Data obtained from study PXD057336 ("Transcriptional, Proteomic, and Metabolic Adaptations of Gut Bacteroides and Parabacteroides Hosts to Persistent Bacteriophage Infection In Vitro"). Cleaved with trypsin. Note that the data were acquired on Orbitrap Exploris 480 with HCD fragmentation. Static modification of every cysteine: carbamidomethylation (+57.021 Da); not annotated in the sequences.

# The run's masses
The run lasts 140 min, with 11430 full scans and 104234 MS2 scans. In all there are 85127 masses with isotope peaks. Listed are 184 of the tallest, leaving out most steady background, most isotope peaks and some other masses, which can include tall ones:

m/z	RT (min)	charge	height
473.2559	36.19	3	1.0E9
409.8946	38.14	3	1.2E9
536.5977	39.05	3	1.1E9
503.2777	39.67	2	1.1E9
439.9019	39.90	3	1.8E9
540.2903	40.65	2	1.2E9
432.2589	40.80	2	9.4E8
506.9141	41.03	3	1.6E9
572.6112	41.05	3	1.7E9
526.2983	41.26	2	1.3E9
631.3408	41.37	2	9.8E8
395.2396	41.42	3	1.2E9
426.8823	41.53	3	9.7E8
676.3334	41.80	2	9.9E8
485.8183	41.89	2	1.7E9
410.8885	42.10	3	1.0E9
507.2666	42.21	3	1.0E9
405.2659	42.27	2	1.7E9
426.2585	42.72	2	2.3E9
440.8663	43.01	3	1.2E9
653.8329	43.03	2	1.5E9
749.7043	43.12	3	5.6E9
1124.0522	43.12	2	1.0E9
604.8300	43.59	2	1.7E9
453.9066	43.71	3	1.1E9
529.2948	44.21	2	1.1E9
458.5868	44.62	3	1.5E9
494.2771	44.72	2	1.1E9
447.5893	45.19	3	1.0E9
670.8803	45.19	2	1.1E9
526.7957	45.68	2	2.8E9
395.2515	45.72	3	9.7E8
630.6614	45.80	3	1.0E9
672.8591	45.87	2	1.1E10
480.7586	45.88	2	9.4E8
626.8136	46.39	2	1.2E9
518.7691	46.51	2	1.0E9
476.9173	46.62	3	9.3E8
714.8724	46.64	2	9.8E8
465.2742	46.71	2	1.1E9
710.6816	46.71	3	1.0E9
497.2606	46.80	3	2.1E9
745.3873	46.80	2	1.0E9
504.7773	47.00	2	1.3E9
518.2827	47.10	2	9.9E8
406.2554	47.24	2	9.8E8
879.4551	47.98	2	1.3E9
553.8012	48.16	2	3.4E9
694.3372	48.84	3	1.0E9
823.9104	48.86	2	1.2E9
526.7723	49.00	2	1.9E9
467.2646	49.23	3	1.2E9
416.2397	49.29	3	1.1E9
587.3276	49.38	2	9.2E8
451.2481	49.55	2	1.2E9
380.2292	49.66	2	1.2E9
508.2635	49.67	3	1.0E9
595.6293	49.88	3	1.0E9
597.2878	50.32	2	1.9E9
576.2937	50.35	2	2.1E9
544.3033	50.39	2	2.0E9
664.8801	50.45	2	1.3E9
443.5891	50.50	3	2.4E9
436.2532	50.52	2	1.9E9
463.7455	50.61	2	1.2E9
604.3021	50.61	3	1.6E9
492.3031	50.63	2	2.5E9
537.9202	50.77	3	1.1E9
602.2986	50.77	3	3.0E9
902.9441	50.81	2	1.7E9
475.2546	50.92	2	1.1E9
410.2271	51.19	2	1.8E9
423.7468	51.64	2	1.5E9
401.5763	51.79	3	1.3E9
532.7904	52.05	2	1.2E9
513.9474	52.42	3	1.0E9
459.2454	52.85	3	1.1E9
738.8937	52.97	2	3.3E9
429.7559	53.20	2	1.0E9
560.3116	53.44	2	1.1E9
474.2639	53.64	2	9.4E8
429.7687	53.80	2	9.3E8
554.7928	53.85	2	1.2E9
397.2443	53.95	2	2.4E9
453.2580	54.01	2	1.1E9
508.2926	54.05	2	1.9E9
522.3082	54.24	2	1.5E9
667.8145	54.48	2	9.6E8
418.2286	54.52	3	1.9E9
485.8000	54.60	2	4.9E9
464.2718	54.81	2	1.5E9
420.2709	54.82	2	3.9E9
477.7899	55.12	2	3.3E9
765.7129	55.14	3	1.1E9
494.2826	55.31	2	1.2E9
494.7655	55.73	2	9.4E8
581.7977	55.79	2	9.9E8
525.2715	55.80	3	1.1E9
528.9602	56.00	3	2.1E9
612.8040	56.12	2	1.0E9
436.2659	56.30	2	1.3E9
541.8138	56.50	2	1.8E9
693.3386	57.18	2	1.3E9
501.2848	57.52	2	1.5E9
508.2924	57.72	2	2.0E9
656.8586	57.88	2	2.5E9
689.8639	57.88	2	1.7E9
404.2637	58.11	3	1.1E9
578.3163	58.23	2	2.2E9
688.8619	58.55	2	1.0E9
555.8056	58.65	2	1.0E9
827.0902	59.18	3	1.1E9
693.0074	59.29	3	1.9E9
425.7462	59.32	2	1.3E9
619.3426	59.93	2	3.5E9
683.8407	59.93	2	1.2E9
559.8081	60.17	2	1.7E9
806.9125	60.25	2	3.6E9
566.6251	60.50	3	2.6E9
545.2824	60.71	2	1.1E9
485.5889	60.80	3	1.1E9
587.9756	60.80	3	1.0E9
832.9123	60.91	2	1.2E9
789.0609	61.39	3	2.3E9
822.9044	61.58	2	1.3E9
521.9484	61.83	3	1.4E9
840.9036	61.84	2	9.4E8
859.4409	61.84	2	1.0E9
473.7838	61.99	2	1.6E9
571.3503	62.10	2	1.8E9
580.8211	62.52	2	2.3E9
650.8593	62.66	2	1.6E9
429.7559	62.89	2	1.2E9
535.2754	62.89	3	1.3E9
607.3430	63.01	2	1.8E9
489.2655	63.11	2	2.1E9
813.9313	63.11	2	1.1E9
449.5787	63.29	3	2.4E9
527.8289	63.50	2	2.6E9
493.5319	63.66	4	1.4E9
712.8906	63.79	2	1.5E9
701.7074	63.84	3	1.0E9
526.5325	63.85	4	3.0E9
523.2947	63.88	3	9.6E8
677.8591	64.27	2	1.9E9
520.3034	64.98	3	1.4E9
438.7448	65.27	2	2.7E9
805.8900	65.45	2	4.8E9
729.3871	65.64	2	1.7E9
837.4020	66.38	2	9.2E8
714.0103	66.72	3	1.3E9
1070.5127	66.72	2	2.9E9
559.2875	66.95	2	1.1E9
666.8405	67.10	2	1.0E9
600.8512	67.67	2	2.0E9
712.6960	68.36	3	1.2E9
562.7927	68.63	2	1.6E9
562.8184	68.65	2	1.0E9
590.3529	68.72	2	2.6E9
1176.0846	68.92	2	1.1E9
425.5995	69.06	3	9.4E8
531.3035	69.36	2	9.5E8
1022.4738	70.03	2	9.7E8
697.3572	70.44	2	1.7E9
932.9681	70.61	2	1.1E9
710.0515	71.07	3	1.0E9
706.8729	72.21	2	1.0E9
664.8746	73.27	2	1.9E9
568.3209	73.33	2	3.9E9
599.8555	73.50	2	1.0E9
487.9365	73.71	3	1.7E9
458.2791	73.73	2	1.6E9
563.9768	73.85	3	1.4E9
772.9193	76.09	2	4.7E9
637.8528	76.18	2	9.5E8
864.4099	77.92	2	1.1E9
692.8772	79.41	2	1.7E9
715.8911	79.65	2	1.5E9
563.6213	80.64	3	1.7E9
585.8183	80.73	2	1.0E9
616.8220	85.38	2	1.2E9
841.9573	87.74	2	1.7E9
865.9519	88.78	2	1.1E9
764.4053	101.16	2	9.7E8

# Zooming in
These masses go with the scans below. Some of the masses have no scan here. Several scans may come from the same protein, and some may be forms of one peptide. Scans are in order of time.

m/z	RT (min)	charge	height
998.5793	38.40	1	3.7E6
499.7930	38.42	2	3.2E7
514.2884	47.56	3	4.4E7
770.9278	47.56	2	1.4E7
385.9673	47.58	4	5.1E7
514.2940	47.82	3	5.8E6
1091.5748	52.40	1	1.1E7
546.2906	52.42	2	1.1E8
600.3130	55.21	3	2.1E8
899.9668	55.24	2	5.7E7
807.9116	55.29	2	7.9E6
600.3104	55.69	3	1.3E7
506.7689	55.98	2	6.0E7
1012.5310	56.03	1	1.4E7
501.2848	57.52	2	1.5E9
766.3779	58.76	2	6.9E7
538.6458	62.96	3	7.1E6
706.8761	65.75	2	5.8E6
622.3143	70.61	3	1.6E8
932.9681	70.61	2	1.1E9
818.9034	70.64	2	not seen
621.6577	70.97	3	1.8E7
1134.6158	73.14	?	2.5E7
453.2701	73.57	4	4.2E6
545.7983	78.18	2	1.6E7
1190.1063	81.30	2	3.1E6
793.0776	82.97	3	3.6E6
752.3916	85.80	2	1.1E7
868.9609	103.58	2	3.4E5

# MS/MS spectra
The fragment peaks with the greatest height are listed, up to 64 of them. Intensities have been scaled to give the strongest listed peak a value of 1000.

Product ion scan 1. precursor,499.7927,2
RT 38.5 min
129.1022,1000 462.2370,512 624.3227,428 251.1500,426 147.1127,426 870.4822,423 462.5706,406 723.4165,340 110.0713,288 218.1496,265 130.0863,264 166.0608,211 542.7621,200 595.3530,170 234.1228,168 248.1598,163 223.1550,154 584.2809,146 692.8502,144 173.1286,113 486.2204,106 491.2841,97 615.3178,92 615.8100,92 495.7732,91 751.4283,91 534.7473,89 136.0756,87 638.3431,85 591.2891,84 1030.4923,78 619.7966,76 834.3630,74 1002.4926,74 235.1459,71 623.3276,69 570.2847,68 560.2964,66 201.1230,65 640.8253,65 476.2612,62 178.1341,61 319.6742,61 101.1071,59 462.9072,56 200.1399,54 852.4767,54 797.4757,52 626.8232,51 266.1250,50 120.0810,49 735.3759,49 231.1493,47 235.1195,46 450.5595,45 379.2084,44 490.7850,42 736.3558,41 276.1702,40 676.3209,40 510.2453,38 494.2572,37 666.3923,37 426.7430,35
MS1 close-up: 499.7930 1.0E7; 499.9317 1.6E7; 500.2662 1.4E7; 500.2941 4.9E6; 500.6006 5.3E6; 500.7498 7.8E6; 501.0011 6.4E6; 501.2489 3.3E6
Peptide candidates:
1) KFGAPHITK	99%
Assignments: 101.1071 a1 | 110.0713 H immonium | 120.0810 F immonium | 129.1022 y1-H2O | 130.0863 y1-NH3 | 147.1127 y1 | 248.1598 y2 | 276.1702 b2 | 319.6742 b6^2 | 426.7430 b8^2 | 490.7850 prec-H2O^2 | 491.2841 prec-NH3^2 | 595.3530 y5 | 638.3431 b6 | 666.3923 y6 | 723.4165 y7 | 751.4283 b7 | 852.4767 b8 | 870.4822 y8

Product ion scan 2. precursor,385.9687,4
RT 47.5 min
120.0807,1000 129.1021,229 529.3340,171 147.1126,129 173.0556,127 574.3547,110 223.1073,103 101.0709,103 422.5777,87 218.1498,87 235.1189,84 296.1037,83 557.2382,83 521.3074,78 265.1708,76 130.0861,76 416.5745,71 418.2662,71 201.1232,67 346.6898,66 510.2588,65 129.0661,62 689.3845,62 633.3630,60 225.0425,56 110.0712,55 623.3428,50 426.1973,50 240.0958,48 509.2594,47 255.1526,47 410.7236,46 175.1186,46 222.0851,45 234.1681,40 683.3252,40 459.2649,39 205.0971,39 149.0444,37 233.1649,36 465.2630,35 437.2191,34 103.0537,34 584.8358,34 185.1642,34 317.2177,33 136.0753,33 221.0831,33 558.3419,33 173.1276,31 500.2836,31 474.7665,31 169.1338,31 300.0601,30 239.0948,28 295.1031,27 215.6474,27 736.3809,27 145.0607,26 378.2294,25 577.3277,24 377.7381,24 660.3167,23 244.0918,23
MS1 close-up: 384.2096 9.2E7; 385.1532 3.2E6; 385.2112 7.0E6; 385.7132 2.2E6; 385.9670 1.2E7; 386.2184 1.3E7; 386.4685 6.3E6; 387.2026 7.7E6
Peptide candidates:
1) FGAPHITKDGVTVAK	99%
Assignments: 101.0709 internal-GA-CO | 110.0712 H immonium | 120.0807 F immonium | 129.0661 internal-GA | 129.1021 y1-H2O | 130.0861 y1-NH3 | 145.0607 internal-DG-CO | 147.1126 y1 | 173.0556 internal-DG | 201.1232 y2-NH3 | 205.0971 b2 | 218.1498 y2 | 235.1189 internal-PH | 317.2177 y3 | 418.2662 y4 | 422.5777 y12^3 | 465.2630 y14^3 | 574.3547 y6 | 584.8358 y11^2 | 633.3630 y12^2 | 689.3845 y7

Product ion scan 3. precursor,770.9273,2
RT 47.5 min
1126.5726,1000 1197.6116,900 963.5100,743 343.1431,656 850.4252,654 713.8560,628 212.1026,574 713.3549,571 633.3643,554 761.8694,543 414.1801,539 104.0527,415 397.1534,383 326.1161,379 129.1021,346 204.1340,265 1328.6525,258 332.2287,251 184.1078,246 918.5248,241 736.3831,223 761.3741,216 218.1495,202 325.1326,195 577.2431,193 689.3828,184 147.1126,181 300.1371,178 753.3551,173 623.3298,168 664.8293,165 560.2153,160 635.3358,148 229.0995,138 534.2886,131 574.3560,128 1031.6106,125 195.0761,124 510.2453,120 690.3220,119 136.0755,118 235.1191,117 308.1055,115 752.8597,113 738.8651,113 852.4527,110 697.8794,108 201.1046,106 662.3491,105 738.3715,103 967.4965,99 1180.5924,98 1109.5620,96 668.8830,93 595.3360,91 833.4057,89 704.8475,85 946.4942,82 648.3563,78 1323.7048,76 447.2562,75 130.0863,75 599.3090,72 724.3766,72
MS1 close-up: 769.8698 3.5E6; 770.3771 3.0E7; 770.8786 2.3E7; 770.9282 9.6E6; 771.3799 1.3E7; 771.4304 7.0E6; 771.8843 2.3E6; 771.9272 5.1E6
Same neutral mass as scan 2, in a different charge state and at about the same time. Recurring here: scan 2's y1, y2, y6, y7 and y12^2.
Peptide candidates:
1) FGAPHITKDGVTVAK	99%
Assignments: 129.1021 y1-H2O | 130.0863 y1-NH3 | 147.1126 y1 | 218.1495 y2 | 510.2453 b5 | 574.3560 y6 | 595.3360 a6 | 623.3298 b6 | 633.3643 y12^2 | 668.8830 y13^2 | 689.3828 y7 | 697.8794 b14^2 | 724.3766 b7 | 918.5248 y9 | 967.4965 b9 | 1031.6106 y10 | 1323.7048 b13
Likely also present: NPMAYLNTTSDKGK [z=2] - 204.1340 y2 | 212.1026 b2 | 332.2287 y3 | 343.1431 b3 | 414.1801 b4 | 447.2562 y4 | 534.2886 y5 | 577.2431 b5 | 635.3358 y6 | 736.3831 y7 | 850.4252 y8 | 963.5100 y9 | 1126.5726 y10 | 1197.6116 y11 | 1328.6525 y12

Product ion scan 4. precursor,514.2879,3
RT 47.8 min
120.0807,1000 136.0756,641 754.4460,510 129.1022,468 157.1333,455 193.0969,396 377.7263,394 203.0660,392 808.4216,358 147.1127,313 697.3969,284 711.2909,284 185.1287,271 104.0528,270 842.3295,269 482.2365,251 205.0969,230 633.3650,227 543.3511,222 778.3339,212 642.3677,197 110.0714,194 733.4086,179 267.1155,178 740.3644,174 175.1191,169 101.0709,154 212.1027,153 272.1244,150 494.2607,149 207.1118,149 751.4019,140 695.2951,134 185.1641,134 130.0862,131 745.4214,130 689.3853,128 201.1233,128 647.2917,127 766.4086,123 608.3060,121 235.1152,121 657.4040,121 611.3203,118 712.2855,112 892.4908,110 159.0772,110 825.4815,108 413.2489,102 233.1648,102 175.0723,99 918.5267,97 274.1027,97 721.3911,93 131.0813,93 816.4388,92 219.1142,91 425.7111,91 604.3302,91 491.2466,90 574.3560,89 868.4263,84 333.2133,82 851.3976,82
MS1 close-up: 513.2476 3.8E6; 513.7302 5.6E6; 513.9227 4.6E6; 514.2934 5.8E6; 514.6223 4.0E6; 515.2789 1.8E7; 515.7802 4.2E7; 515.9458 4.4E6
The same neutral mass as scan 3, at another charge and at about the same time. Shared peaks include that scan's y1, y6, y7, y9 and y12^2.
Peptide candidates:
1) FGAPHITKDGVTVAK	99%
Assignments: 110.0714 H immonium | 120.0807 F immonium | 129.1022 y1-H2O | 130.0862 y1-NH3 | 147.1127 y1 | 201.1233 y2-NH3 | 205.0969 b2 | 272.1244 internal-DGV | 574.3560 y6 | 633.3650 y12^2 | 689.3853 y7 | 697.3969 y14^2 | 918.5267 y9

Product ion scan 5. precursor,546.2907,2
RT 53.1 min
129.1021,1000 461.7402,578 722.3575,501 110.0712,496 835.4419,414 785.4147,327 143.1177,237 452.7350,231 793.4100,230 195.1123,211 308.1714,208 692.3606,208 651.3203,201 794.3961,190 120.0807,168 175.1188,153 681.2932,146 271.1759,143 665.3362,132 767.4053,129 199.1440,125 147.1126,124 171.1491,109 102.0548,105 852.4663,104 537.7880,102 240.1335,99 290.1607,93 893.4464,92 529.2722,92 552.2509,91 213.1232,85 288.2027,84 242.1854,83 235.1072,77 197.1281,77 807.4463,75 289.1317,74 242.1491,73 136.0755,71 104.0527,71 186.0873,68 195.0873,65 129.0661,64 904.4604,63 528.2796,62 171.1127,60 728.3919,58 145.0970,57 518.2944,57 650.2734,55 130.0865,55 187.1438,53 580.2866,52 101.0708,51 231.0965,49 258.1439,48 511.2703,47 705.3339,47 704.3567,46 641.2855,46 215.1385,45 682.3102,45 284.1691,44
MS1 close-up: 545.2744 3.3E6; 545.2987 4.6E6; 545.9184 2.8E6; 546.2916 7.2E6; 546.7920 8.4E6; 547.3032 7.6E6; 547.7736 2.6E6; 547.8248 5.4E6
Peptide candidates:
1) AGGITPDAYVK	90%
Assignments: 101.0708 a2 | 129.0661 b2 | 129.1021 y1-H2O | 130.0865 y1-NH3 | 136.0755 Y immonium | 147.1126 y1 | 186.0873 b3 | 692.3606 y6 | 793.4100 y7

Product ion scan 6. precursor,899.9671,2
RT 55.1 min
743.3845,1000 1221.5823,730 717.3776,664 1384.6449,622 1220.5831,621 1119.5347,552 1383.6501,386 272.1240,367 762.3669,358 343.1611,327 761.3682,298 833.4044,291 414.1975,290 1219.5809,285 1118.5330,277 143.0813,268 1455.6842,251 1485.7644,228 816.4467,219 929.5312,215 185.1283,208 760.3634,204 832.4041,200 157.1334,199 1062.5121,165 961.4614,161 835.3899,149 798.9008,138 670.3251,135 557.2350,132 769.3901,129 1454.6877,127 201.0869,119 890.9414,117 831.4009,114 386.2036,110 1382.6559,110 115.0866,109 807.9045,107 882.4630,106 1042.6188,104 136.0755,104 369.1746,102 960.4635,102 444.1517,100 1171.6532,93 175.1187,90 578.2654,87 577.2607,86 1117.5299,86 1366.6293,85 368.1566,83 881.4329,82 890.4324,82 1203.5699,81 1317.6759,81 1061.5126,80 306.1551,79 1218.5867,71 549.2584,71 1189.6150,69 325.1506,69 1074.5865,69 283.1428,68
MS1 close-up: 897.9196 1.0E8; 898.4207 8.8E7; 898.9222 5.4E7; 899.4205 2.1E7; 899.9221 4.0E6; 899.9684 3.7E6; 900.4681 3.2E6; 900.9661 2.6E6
Peptide candidates:
1) AIEPGCEIIVPSKEEK	90%
Assignments: 157.1334 a2 | 185.1283 b2 | 444.1517 internal-EPGC | 557.2350 internal-PGCEI | 670.3251 internal-PGCEII | 717.3776 y6 | 743.3845 y13^2 | 798.9008 y14-H2O^2 | 807.9045 y14^2 | 816.4467 y7 | 929.5312 y8 | 1042.6188 y9 | 1171.6532 y10 | 1485.7644 y13

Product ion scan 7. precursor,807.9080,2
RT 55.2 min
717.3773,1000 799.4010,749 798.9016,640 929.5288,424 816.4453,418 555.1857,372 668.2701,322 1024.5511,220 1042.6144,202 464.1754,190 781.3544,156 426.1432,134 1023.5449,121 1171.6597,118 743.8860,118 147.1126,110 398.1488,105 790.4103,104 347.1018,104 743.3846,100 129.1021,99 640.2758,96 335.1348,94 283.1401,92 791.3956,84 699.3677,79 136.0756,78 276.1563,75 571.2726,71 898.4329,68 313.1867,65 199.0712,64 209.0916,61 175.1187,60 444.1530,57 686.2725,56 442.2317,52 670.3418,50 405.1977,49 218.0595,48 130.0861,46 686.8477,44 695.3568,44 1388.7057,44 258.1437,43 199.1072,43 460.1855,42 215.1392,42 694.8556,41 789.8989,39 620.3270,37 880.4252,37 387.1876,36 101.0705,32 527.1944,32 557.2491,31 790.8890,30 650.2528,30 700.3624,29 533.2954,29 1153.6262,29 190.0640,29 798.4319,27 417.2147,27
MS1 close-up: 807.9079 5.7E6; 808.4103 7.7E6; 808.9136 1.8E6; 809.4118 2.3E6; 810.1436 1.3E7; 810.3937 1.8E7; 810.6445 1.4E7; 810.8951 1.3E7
Compared with scan 6, the neutral mass is about 184.12 Da lighter. Shared peaks include scan 6's y6, y7, y8, y9, y10 and y13^2.
Peptide candidates:
1) EPGCEIIVPSKEEK	99%
Assignments: 129.1021 y1-H2O | 130.0861 y1-NH3 | 147.1126 y1 | 190.0640 internal-GC-CO | 199.1072 a2 | 209.0916 b2-H2O | 218.0595 internal-GC | 258.1437 y2-H2O | 276.1563 y2 | 313.1867 internal-PSK | 347.1018 internal-GCE | 387.1876 y3-H2O | 405.1977 y3 | 426.1432 b4-H2O | 442.2317 internal-PSKE | 444.1530 b4 | 460.1855 internal-GCEI | 533.2954 y4 | 555.1857 b5-H2O | 571.2726 internal-PSKEE | 620.3270 y5 | 668.2701 b6-H2O | 694.8556 y12^2 | 695.3568 y12^2+i | 699.3677 y6-H2O | 717.3773 y6 | 743.3846 y13^2 | 743.8860 y13^2+i | 781.3544 b7-H2O | 798.4319 y7-H2O | 798.9016 prec-H2O^2 | 799.4010 prec-H2O^2+i | 816.4453 y7 | 880.4252 b8-H2O | 898.4329 b8 | 929.5288 y8 | 1042.6144 y9 | 1171.6597 y10 | 1388.7057 y12

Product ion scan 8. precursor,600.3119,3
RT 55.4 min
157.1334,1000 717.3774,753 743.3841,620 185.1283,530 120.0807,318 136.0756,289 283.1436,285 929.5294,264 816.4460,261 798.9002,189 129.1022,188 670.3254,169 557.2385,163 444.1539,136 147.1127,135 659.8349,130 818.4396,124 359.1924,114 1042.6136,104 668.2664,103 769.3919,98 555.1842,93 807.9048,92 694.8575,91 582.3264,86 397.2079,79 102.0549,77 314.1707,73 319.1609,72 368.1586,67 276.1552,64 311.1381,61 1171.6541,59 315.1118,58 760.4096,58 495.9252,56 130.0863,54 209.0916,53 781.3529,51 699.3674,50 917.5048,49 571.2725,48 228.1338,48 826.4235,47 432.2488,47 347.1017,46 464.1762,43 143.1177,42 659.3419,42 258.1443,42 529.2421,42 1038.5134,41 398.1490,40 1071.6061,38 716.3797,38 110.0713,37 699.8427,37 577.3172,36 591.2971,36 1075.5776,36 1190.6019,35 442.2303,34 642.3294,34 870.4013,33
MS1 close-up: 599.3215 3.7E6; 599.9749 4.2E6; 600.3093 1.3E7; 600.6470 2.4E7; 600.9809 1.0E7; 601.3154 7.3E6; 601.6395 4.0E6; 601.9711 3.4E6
The same neutral mass as scan 6, in a different charge state and at about the same time. Shared peaks include that scan's b2, y6, y7, y8, y9, y10, y13^2 and y14^2.
Peptide candidates:
1) AIEPGCEIIVPSKEEK	99%
Assignments: 102.0549 E immonium | 129.1022 y1-H2O | 130.0863 y1-NH3 | 147.1127 y1 | 157.1334 a2 | 185.1283 b2 | 258.1443 y2-H2O | 276.1552 y2 | 314.1707 b3 | 315.1118 internal-PGC | 347.1017 internal-GCE | 359.1924 y6^2 | 397.2079 internal-IEPG | 442.2303 internal-PSKE | 444.1539 internal-EPGC | 495.9252 y13^3 | 557.2385 internal-PGCEI | 571.2725 internal-PSKEE | 670.3254 internal-PGCEII | 694.8575 y12^2 | 699.3674 y6-H2O | 717.3774 y6 | 743.3841 y13^2 | 798.9002 y14-H2O^2 | 807.9048 y14^2 | 816.4460 y7 | 870.4013 b8 | 929.5294 y8 | 1042.6136 y9 | 1171.6541 y10

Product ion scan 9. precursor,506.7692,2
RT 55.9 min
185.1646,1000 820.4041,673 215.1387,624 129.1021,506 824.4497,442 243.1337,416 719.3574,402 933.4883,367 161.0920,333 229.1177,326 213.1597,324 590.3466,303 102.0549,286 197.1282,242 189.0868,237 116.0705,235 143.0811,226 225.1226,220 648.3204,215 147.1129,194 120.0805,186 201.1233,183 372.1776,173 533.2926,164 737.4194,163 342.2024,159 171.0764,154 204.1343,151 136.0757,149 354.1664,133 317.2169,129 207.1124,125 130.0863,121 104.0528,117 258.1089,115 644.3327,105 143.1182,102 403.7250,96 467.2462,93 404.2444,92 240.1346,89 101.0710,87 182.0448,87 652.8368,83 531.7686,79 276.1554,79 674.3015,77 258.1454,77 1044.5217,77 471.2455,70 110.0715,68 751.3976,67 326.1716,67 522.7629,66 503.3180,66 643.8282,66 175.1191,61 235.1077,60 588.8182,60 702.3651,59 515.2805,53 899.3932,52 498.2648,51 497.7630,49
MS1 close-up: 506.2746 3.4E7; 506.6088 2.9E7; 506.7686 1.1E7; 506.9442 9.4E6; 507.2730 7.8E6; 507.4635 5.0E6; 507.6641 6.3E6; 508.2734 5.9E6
Peptide candidates:
1) STSFSSVLGK	99%
Assignments: 120.0805 F immonium | 129.1021 y1-H2O | 130.0863 y1-NH3 | 147.1129 y1 | 161.0920 a2 | 171.0764 b2-H2O | 189.0868 b2 | 204.1343 y2 | 258.1089 b3-H2O | 317.2169 y3 | 403.7250 y8-H2O^2 | 497.7630 prec-H2O^2 | 498.2648 prec-H2O^2+i | 503.3180 y5 | 590.3466 y6 | 737.4194 y7 | 824.4497 y8
Likely also present: IVELELTADEKEK [z=3] - 213.1597 b2 | 276.1554 y2 | 342.2024 b3 | 533.2926 y4 | 648.3204 y5 | 719.3574 y6 | 820.4041 y7 | 933.4883 y8

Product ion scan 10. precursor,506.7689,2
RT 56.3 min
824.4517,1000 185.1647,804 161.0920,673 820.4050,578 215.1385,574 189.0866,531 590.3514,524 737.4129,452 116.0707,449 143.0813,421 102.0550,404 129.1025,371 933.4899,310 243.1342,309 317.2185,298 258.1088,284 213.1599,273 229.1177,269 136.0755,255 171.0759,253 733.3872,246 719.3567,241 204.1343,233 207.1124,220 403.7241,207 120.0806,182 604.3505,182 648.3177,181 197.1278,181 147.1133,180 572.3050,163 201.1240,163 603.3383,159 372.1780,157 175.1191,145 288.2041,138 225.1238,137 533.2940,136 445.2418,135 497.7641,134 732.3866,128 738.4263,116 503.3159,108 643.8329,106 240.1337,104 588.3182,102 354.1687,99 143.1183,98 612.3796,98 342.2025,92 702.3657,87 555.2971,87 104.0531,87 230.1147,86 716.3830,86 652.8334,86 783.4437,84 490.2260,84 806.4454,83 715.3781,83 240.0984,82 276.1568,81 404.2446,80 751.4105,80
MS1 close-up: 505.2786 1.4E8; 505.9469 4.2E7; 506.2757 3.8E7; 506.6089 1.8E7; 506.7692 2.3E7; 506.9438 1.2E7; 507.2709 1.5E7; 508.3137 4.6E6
The same precursor as scan 9 and at about the same time. Recurring here: scan 9's b2, y1, y2, y3, y5, y6, y7 and y8.
Peptide candidates:
1) STSFSSVLGK	99%
Assignments: 120.0806 F immonium | 129.1025 y1-H2O | 147.1133 y1 | 161.0920 a2 | 171.0759 b2-H2O | 189.0866 b2 | 204.1343 y2 | 258.1088 b3-H2O | 317.2185 y3 | 403.7241 y8-H2O^2 | 497.7641 prec-H2O^2 | 503.3159 y5 | 590.3514 y6 | 737.4129 y7 | 806.4454 y8-H2O | 824.4517 y8
Likely also present: IVELELTADEKEK [z=3] - 213.1599 b2 | 276.1568 y2 | 342.2025 b3 | 533.2940 y4 | 648.3177 y5 | 719.3567 y6 | 820.4050 y7 | 933.4899 y8

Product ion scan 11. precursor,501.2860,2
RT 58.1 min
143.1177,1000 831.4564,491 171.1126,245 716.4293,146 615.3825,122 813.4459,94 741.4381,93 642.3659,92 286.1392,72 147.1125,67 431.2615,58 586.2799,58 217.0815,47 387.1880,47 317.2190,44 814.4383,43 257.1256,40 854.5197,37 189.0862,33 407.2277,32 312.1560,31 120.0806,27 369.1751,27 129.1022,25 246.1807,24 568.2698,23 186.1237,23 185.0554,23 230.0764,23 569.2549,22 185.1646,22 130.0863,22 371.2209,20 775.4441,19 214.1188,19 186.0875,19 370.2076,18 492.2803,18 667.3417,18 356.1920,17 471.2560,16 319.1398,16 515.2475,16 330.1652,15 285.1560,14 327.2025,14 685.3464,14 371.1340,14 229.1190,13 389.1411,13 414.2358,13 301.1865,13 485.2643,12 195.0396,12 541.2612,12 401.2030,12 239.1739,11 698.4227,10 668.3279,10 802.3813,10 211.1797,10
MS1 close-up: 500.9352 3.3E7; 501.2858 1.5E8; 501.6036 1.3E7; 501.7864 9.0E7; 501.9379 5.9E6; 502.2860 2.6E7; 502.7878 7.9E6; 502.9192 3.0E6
Peptide candidates:
1) GIDTLANAVK	99%
Assignments: 129.1022 y1-H2O | 130.0863 y1-NH3 | 143.1177 a2 | 147.1125 y1 | 171.1126 b2 | 186.0875 internal-AN | 189.0862 internal-DT-CO | 217.0815 internal-DT | 229.1190 internal-ID | 246.1807 y2 | 257.1256 internal-ANA | 285.1560 internal-NAV | 286.1392 b3 | 312.1560 internal-IDT-H2O | 317.2190 y3 | 330.1652 internal-IDT | 356.1920 internal-ANAV | 369.1751 b4-H2O | 370.2076 internal-LANA | 387.1880 b4 | 401.2030 internal-DTLA | 407.2277 y8-H2O^2 | 414.2358 y4-NH3 | 431.2615 y4 | 492.2803 prec-H2O^2 | 615.3825 y6 | 667.3417 b7-H2O | 668.3279 b7-NH3 | 685.3464 b7 | 698.4227 y7-H2O | 716.4293 y7 | 813.4459 y8-H2O | 831.4564 y8
Likely also present: DNGFNVIVGQRPGK [z=3] - 230.0764 b2 | 301.1865 y3 | 642.3659 y6 | 741.4381 y7 | 854.5197 y8

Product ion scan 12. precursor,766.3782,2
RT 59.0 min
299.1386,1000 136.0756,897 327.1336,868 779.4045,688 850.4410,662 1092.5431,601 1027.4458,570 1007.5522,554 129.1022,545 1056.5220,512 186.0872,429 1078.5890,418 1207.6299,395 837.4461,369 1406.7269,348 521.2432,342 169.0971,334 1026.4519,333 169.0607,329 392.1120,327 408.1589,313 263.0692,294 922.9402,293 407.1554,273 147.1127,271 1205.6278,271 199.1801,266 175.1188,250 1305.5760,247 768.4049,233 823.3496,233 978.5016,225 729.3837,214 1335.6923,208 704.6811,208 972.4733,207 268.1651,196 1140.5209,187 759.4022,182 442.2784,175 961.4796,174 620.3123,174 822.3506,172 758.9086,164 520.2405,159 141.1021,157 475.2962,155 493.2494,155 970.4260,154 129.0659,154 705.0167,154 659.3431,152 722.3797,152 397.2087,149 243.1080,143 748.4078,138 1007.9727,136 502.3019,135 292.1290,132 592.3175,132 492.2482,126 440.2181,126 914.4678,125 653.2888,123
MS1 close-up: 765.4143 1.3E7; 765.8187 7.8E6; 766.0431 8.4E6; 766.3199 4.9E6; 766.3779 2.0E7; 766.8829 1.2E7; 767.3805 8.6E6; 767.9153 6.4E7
Peptide candidates:
1) YYINQAGGYGNLAK	99%
Assignments: 129.1022 y1-H2O | 136.0756 Y immonium | 147.1127 y1 | 186.0872 internal-AGG | 299.1386 a2 | 327.1336 b2 | 440.2181 b3 | 502.3019 y5 | 722.3797 y7 | 779.4045 y8 | 850.4410 y9 | 961.4796 y10-NH3 | 978.5016 y10 | 1092.5431 y11 | 1205.6278 y12
Likely also present: ILDEM(ox)NASAEPVRA [z=2] - 442.2784 y4 | 729.3837 y7 | 914.4678 y9 | 1305.5760 y12

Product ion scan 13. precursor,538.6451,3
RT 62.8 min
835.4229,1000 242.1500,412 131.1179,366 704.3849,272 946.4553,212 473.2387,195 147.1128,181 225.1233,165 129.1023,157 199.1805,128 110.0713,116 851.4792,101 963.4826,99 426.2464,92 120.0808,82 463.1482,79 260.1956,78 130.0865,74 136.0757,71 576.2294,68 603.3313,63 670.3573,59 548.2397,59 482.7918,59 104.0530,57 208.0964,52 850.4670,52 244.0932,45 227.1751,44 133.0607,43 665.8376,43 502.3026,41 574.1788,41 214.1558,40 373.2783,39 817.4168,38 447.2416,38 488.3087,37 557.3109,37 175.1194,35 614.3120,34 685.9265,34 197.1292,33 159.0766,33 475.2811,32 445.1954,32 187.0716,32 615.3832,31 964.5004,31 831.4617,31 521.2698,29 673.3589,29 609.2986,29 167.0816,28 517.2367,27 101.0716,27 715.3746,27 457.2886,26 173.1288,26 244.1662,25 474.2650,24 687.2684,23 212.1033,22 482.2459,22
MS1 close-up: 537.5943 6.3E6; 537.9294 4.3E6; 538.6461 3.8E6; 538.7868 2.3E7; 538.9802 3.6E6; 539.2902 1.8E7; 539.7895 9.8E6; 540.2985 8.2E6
Compared with scan 11, the neutral mass is about 612.36 Da heavier. The peaks in common include scan 11's y1, y6 and y8.
Peptide candidates:
1) DQLKKGIDTLANAVK	90%
Assignments: 101.0716 Q immonium | 129.1023 y1-H2O | 130.0865 y1-NH3 | 147.1128 y1 | 244.0932 b2 | 502.3026 y5 | 615.3832 y6 | 685.9265 y13^2 | 831.4617 y8
Likely also present: LQMTDDIIK [z=2] - 242.1500 b2 | 260.1956 y2 | 488.3087 y4 | 704.3849 y6 | 835.4229 y7 | 963.4826 y8

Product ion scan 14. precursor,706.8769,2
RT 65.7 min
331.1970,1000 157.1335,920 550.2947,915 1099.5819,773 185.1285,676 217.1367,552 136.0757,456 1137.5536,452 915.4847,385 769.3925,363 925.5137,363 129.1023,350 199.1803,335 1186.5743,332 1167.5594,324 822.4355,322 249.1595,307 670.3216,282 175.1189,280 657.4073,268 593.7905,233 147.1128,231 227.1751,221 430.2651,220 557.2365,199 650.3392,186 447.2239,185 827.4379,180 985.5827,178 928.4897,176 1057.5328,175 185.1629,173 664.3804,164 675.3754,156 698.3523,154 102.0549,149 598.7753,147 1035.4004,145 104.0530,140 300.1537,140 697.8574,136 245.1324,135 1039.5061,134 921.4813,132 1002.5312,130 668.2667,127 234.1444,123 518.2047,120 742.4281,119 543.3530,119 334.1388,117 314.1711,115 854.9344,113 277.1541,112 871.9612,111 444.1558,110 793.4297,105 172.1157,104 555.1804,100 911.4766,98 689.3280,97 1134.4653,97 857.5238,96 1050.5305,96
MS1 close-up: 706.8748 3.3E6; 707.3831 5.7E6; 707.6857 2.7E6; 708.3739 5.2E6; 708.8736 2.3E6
Relative to scan 8, the neutral mass is about 386.17 Da lighter. Recurring here: scan 8's b2, b3 and y1. Shifted by that mass, divided by the ion's charge: that scan's y6 to 331.1970 (y3 here), y7 to 430.2651 (y4 here), y8 to 543.3530 (y5 here), y13^2 to 550.2947 (y10^2 here).
Peptide candidates:
1) AIEPGCEIIVPSK	99%
Assignments: 102.0549 E immonium | 129.1023 y1-H2O | 147.1128 y1 | 157.1335 a2 | 185.1285 b2 | 234.1444 y2 | 314.1711 b3 | 331.1970 y3 | 430.2651 y4 | 444.1558 internal-EPGC | 543.3530 y5 | 550.2947 y10^2 | 557.2365 internal-PGCEI | 670.3216 internal-PGCEII | 928.4897 y8-NH3 | 1002.5312 y9 | 1099.5819 y10

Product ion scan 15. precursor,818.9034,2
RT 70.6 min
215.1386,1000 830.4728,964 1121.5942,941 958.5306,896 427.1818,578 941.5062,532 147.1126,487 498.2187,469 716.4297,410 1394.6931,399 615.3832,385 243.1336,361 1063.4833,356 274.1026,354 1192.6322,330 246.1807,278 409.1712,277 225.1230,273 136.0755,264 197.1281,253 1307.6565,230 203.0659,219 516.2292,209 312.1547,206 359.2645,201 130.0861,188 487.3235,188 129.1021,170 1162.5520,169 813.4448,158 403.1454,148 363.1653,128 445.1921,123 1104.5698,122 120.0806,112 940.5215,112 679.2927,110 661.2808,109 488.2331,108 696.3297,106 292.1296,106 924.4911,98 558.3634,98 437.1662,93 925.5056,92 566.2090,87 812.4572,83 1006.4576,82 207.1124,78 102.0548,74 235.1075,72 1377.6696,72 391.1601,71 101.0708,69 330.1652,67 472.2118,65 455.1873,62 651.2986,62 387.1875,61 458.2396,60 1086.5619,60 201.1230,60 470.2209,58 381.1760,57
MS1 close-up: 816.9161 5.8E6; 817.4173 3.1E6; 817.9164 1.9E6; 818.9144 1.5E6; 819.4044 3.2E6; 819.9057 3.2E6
Peptide candidates:
1) ELSDAYQNTGAQLVK	90%
Assignments: 101.0708 Q immonium | 102.0548 a1 | 129.1021 y1-H2O | 130.0861 y1-NH3 | 136.0755 Y immonium | 147.1126 y1 | 201.1230 internal-LS | 203.0659 internal-SD | 207.1124 internal-AY-CO | 215.1386 a2 | 225.1230 b2-H2O | 235.1075 internal-AY | 243.1336 b2 | 246.1807 y2 | 274.1026 internal-SDA | 292.1296 internal-YQ | 312.1547 b3-H2O | 330.1652 b3 | 359.2645 y3 | 363.1653 internal-AYQ | 387.1875 internal-LSDA | 427.1818 b4-H2O | 437.1662 internal-SDAY | 445.1921 b4 | 487.3235 y4 | 488.2331 a5 | 498.2187 b5-H2O | 516.2292 b5 | 558.3634 y5 | 615.3832 y6 | 651.2986 a6 | 661.2808 b6-H2O | 679.2927 b6 | 716.4297 y7 | 812.4572 y8-H2O | 813.4448 y8-NH3 | 830.4728 y8 | 940.5215 y9-H2O | 941.5062 y9-NH3 | 958.5306 y9 | 1104.5698 y10-NH3 | 1121.5942 y10 | 1192.6322 y11 | 1307.6565 y12 | 1377.6696 y13-NH3 | 1394.6931 y13

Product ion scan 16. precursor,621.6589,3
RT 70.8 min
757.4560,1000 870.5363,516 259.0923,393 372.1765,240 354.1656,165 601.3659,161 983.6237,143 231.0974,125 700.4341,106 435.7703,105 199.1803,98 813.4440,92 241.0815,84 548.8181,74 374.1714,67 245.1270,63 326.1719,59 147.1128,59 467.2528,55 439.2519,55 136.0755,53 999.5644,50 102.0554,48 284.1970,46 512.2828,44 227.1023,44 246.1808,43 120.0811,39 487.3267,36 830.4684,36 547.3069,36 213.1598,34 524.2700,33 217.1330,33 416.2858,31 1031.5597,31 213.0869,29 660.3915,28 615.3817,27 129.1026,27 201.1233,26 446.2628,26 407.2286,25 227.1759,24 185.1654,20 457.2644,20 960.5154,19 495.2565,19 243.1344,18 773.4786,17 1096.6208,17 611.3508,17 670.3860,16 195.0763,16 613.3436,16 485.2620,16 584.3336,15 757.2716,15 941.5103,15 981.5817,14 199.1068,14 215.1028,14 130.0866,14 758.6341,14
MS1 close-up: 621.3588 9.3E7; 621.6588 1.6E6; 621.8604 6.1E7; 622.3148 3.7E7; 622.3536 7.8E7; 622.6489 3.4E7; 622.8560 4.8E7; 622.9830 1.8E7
Peptide candidates:
1) EIELADAYQNTGAQLVK	90%
Assignments: 102.0554 a1 | 129.1026 y1-H2O | 130.0866 y1-NH3 | 136.0755 Y immonium | 147.1128 y1 | 243.1344 b2 | 246.1808 y2 | 354.1656 b3-H2O | 372.1765 b3 | 407.2286 y8-NH3^2 | 457.2644 a4 | 467.2528 b4-H2O | 485.2620 b4 | 487.3267 y4 | 615.3817 y6 | 813.4440 y8-NH3 | 830.4684 y8 | 941.5103 y9-NH3
Likely also present: EELIGVNAGIVK [z=2] - 259.0923 b2 | 416.2858 y4 | 601.3659 y6 | 700.4341 y7 | 757.4560 y8 | 870.5363 y9 | 983.6237 y10

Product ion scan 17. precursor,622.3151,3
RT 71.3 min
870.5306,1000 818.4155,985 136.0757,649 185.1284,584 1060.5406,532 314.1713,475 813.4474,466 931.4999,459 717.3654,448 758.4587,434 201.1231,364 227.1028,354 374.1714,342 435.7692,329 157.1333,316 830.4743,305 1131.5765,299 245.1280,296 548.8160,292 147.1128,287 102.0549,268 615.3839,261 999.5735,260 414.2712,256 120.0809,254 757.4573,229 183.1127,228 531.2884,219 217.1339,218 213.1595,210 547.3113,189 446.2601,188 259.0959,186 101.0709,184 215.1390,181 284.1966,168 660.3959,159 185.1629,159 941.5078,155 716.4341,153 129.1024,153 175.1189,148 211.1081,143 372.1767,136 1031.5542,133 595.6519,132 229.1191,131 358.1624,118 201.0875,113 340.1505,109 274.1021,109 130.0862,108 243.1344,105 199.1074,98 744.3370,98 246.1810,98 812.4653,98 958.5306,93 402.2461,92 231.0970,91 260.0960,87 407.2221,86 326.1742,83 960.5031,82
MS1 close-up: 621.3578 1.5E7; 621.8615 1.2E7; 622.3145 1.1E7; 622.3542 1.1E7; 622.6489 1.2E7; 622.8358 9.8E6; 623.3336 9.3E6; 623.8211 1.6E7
Against scan 15, this peptide measures about 228.13 Da heavier. Recurring here: that scan's y1, y2, y6, y7, y8 and y9.
Peptide candidates:
1) EVELSDAYQNTGAQLVK	99%
Assignments: 101.0709 Q immonium | 102.0549 a1 | 129.1024 y1-H2O | 130.0862 y1-NH3 | 136.0757 Y immonium | 147.1128 y1 | 201.1231 a2 | 211.1081 b2-H2O | 229.1191 b2 | 246.1810 y2 | 274.1021 internal-SDA | 340.1505 b3-H2O | 358.1624 b3 | 407.2221 y8-NH3^2 | 615.3839 y6 | 716.4341 y7 | 744.3370 b7 | 812.4653 y8-H2O | 813.4474 y8-NH3 | 830.4743 y8 | 941.5078 y9-NH3 | 958.5306 y9
Likely also present: FPEPIITPTTK [z=2] - 245.1280 b2 | 374.1714 b3 | 446.2601 y4 | 547.3113 y5 | 660.3959 y6 | 870.5306 y8 | 999.5735 y9

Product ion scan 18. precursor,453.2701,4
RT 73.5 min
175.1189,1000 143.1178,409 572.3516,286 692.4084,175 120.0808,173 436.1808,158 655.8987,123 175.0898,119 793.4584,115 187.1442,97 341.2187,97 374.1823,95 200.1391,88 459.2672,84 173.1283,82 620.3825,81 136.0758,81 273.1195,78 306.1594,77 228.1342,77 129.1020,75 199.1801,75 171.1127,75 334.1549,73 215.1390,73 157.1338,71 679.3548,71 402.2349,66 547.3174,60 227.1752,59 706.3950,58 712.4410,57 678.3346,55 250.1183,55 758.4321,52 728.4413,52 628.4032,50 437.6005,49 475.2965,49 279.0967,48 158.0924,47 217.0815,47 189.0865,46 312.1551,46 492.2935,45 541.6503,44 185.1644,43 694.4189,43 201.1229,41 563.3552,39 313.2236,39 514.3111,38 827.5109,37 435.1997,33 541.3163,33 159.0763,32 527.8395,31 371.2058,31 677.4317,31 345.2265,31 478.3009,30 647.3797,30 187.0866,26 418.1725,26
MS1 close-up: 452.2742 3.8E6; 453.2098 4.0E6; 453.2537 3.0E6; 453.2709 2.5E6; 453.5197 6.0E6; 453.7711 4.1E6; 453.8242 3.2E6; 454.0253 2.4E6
Peptide candidates:
1) GIDTLANAVKVTLGPKGR	99%
Assignments: 143.1178 a2 | 158.0924 y1-NH3 | 171.1127 b2 | 175.1189 y1 | 437.6005 y13^3 | 475.2965 y14^3 | 478.3009 y9^2 | 514.3111 y5 | 527.8395 y10^2 | 547.3174 y16^3 | 563.3552 y11^2 | 620.3825 y12^2 | 647.3797 y13-NH3^2 | 655.8987 y13^2 | 712.4410 y14^2 | 728.4413 y7 | 827.5109 y8

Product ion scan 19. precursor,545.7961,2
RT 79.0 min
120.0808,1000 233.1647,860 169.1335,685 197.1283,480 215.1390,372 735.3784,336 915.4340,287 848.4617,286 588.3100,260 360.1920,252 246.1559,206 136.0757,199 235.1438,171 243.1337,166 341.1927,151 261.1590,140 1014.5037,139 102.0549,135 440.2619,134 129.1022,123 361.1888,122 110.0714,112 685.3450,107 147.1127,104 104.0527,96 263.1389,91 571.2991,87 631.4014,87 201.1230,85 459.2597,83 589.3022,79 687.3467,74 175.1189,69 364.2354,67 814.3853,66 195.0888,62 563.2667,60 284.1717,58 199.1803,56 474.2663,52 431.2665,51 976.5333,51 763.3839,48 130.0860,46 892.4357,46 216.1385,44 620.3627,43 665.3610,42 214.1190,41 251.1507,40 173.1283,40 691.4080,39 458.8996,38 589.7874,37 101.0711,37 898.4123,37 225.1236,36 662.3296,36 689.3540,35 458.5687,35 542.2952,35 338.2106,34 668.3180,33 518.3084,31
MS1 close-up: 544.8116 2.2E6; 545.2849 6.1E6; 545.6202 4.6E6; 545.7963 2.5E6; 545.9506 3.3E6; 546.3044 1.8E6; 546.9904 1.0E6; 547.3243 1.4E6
Peptide candidates:
1) EILFNIDAR	99%
Assignments: 102.0549 a1 | 120.0808 F immonium | 175.1189 y1 | 215.1390 a2 | 225.1236 b2-H2O | 243.1337 b2 | 246.1559 y2 | 338.2106 b3-H2O | 474.2663 y4 | 588.3100 y5 | 735.3784 y6 | 848.4617 y7
Likely also present: FIPVYVTENMVGHK [z=3] - 147.1127 y1 | 261.1590 b2 | 284.1717 y2 | 341.1927 y3 | 440.2619 y4 | 571.2991 y5 | 685.3450 y6 | 814.3853 y7 | 915.4340 y8 | 1014.5037 y9

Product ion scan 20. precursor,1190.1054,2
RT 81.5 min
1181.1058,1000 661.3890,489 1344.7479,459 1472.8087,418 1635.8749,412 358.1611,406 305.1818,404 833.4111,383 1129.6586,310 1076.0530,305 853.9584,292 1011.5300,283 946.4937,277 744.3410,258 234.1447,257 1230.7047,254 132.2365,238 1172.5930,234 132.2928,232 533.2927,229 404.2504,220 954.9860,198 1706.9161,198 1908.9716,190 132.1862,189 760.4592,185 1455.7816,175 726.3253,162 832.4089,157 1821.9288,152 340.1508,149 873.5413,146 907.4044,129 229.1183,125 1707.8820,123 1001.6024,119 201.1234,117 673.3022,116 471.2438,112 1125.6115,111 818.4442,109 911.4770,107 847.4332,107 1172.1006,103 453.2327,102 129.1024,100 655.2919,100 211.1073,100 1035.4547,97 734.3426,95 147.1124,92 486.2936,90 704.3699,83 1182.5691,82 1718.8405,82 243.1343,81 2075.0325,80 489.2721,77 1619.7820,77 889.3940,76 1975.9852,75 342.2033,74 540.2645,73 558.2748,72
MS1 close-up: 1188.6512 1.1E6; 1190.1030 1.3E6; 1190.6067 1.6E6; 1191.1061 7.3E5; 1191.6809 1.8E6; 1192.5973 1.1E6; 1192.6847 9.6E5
Against scan 17, the neutral mass is about 514.27 Da heavier. The peaks in common include that scan's b2, b3, b7 and y1. Moved by the same mass: that scan's y2 to 760.4592 (y7 here), y6 to 1129.6586 (y11 here), y7 to 1230.7047 (y12 here), y8 to 1344.7479 (y13 here), y9 to 1472.8087 (y14 here).
Peptide candidates:
1) EVELSDAYQNTGAQLVKEVASK	99%
Assignments: 129.1024 y1-H2O | 147.1124 y1 | 201.1234 a2 | 211.1073 b2-H2O | 229.1183 b2 | 234.1447 y2 | 243.1343 internal-EL | 305.1818 y3 | 340.1508 b3-H2O | 342.2033 internal-VEL | 358.1611 b3 | 404.2504 y4 | 453.2327 b4-H2O | 471.2438 b4 | 533.2927 y5 | 540.2645 b5-H2O | 558.2748 b5 | 655.2919 b6-H2O | 661.3890 y6 | 673.3022 b6 | 726.3253 b7-H2O | 744.3410 b7 | 760.4592 y7 | 818.4442 y15^2 | 853.9584 y16^2 | 873.5413 y8 | 889.3940 b8-H2O | 907.4044 b8 | 911.4770 y17^2 | 954.9860 y18^2 | 1001.6024 y9 | 1011.5300 y19^2 | 1035.4547 b9 | 1076.0530 y20^2 | 1129.6586 y11 | 1181.1058 prec-H2O^2 | 1230.7047 y12 | 1344.7479 y13 | 1455.7816 y14-NH3 | 1472.8087 y14 | 1635.8749 y15 | 1706.9161 y16 | 1718.8405 b16 | 1821.9288 y17 | 1908.9716 y18 | 2075.0325 b19

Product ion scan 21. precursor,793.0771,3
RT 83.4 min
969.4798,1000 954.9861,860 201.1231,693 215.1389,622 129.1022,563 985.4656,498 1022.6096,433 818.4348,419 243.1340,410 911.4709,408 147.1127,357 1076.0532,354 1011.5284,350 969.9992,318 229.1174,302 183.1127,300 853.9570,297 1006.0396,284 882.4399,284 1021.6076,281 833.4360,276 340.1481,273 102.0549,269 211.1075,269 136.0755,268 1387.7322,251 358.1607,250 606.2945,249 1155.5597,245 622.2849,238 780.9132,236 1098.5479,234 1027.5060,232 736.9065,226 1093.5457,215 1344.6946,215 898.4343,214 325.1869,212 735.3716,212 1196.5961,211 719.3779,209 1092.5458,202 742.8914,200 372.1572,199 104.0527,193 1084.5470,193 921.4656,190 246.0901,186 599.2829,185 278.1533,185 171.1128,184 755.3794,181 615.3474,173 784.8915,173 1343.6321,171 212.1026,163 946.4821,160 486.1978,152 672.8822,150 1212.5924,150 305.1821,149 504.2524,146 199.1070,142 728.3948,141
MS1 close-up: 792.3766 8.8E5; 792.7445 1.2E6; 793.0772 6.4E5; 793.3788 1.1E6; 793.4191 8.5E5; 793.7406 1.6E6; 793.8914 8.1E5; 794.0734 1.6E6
Peptide candidates:
1) EIELADAYQNTGAQLVKEVASK	90%
Assignments: 102.0549 a1 | 129.1022 y1-H2O | 136.0755 Y immonium | 147.1127 y1 | 215.1389 a2 | 243.1340 b2 | 305.1821 y3 | 672.8822 y13^2 | 728.3948 y14-NH3^2 | 736.9065 y14^2 | 818.4348 y15^2 | 853.9570 y16^2 | 911.4709 y17^2
Likely also present: EIM(ox)NLSYLAEQMK [z=2] - 278.1533 y2 | 606.2945 y5 | 719.3779 y6 | 882.4399 y7 | 1196.5961 y10 | 1343.6321 y11

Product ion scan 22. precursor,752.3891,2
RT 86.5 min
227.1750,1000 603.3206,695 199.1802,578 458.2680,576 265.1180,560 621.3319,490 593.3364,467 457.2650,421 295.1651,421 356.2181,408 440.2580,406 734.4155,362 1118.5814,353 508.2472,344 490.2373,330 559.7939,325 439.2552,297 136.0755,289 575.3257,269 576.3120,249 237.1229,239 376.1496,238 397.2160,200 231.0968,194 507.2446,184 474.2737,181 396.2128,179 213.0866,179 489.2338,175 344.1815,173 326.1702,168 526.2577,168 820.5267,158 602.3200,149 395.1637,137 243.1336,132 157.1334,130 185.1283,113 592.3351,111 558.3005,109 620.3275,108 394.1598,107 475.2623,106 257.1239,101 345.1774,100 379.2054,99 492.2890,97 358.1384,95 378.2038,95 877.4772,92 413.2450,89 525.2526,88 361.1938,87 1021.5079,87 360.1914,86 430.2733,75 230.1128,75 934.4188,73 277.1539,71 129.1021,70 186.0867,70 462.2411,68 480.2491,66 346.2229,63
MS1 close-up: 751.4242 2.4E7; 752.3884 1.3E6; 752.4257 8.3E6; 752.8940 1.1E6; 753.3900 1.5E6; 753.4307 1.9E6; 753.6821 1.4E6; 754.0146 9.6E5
Peptide candidates:
1) AISNPGSDFDLVLR	60%
Assignments: 157.1334 a2 | 185.1283 b2 | 559.7939 y10^2 | 877.4772 y7 | 1118.5814 y10

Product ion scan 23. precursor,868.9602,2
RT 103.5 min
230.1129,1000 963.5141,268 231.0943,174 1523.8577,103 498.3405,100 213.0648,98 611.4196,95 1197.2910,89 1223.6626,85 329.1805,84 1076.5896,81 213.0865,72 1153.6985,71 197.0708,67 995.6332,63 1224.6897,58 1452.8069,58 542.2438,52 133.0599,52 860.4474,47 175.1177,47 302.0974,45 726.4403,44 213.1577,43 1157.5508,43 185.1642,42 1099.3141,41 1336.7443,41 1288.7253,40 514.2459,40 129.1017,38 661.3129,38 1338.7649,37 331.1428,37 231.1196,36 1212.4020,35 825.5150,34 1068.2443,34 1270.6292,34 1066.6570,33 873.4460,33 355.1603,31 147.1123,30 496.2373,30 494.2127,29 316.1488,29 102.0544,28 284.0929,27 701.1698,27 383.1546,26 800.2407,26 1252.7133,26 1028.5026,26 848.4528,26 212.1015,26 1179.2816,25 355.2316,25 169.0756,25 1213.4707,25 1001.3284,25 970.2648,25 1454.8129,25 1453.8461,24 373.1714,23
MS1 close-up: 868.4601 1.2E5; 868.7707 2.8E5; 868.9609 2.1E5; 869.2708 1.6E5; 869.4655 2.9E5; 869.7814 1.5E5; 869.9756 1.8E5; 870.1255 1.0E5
Peptide candidates:
1) EGDVLFIPEYINTVK	90%
Assignments: 102.0544 a1 | 129.1017 y1-H2O | 147.1123 y1 | 302.0974 b3 | 383.1546 b4-H2O | 496.2373 b5-H2O | 514.2459 b5 | 661.3129 b6 | 848.4528 y7-H2O | 860.4474 prec-NH3^2 | 963.5141 y8 | 1076.5896 y9 | 1223.6626 y10 | 1336.7443 y11

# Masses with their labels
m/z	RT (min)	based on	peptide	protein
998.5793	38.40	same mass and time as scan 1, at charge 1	KFGAPHITK	groL
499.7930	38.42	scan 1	KFGAPHITK	groL
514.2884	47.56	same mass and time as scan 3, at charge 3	FGAPHITKDGVTVAK	groL
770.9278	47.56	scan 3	FGAPHITKDGVTVAK	groL
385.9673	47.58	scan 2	FGAPHITKDGVTVAK	groL
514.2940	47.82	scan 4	FGAPHITKDGVTVAK	groL
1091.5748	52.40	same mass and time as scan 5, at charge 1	AGGITPDAYVK	Capsule biosynthesis protein (A0AAQ0LQG0)
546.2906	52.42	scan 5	AGGITPDAYVK	Capsule biosynthesis protein (A0AAQ0LQG0)
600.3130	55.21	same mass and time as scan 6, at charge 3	AIEPGCEIIVPSKEEK	Capsule biosynthesis protein (A0AAQ0LQG0)
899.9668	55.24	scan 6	AIEPGCEIIVPSKEEK	Capsule biosynthesis protein (A0AAQ0LQG0)
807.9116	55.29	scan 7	EPGCEIIVPSKEEK	Capsule biosynthesis protein (A0AAQ0LQG0)
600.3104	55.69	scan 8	AIEPGCEIIVPSKEEK	Capsule biosynthesis protein (A0AAQ0LQG0)
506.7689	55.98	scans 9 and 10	STSFSSVLGK	Capsule biosynthesis protein (A0AAQ0LQG0)
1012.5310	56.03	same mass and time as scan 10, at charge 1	STSFSSVLGK	Capsule biosynthesis protein (A0AAQ0LQG0)
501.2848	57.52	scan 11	GIDTLANAVK	groL
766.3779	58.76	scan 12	YYINQAGGYGNLAK	Capsule biosynthesis protein (A0AAQ0LQG0)
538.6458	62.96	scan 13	DQLKKGIDTLANAVK	groL
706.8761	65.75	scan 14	AIEPGCEIIVPSK	Capsule biosynthesis protein (A0AAQ0LQG0)
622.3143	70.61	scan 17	EVELSDAYQNTGAQLVK	groL
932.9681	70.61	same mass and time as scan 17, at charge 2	EVELSDAYQNTGAQLVK	groL
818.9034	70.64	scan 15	ELSDAYQNTGAQLVK	groL
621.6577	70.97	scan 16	EIELADAYQNTGAQLVK	a variant or close relative of groL
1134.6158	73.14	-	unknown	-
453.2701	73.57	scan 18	GIDTLANAVKVTLGPKGR	groL
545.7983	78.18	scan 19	EILFNIDAR	groL
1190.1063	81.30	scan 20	EVELSDAYQNTGAQLVKEVASK	groL
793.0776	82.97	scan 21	EIELADAYQNTGAQLVKEVASK	a variant or close relative of groL
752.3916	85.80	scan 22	AISNPGSDFDLVLR (uncertain)	Capsule biosynthesis protein (A0AAQ0LQG0), if the peptide is right
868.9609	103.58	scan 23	EGDVLFIPEYINTVK	Capsule biosynthesis protein (A0AAQ0LQG0)

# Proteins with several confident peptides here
- Scans 1, 2, 3, 4, 11, 13, 15, 16, 17, 18, 19, 20 and 21: 11 peptides of Chaperonin GroEL (groL, A0A139LU47, Bacteroides intestinalis) or of its close relatives.
- Scans 5, 6, 7, 8, 9, 10, 12, 14 and 23: 7 peptides of Capsule biosynthesis protein (DWX27_06630, A0AAQ0LQG0, Bacteroides intestinalis). These scans cover residues 547-556, 624-634, 700-714, 735-748 and 771-786 of its 816 residues. Scan 22 may belong here too.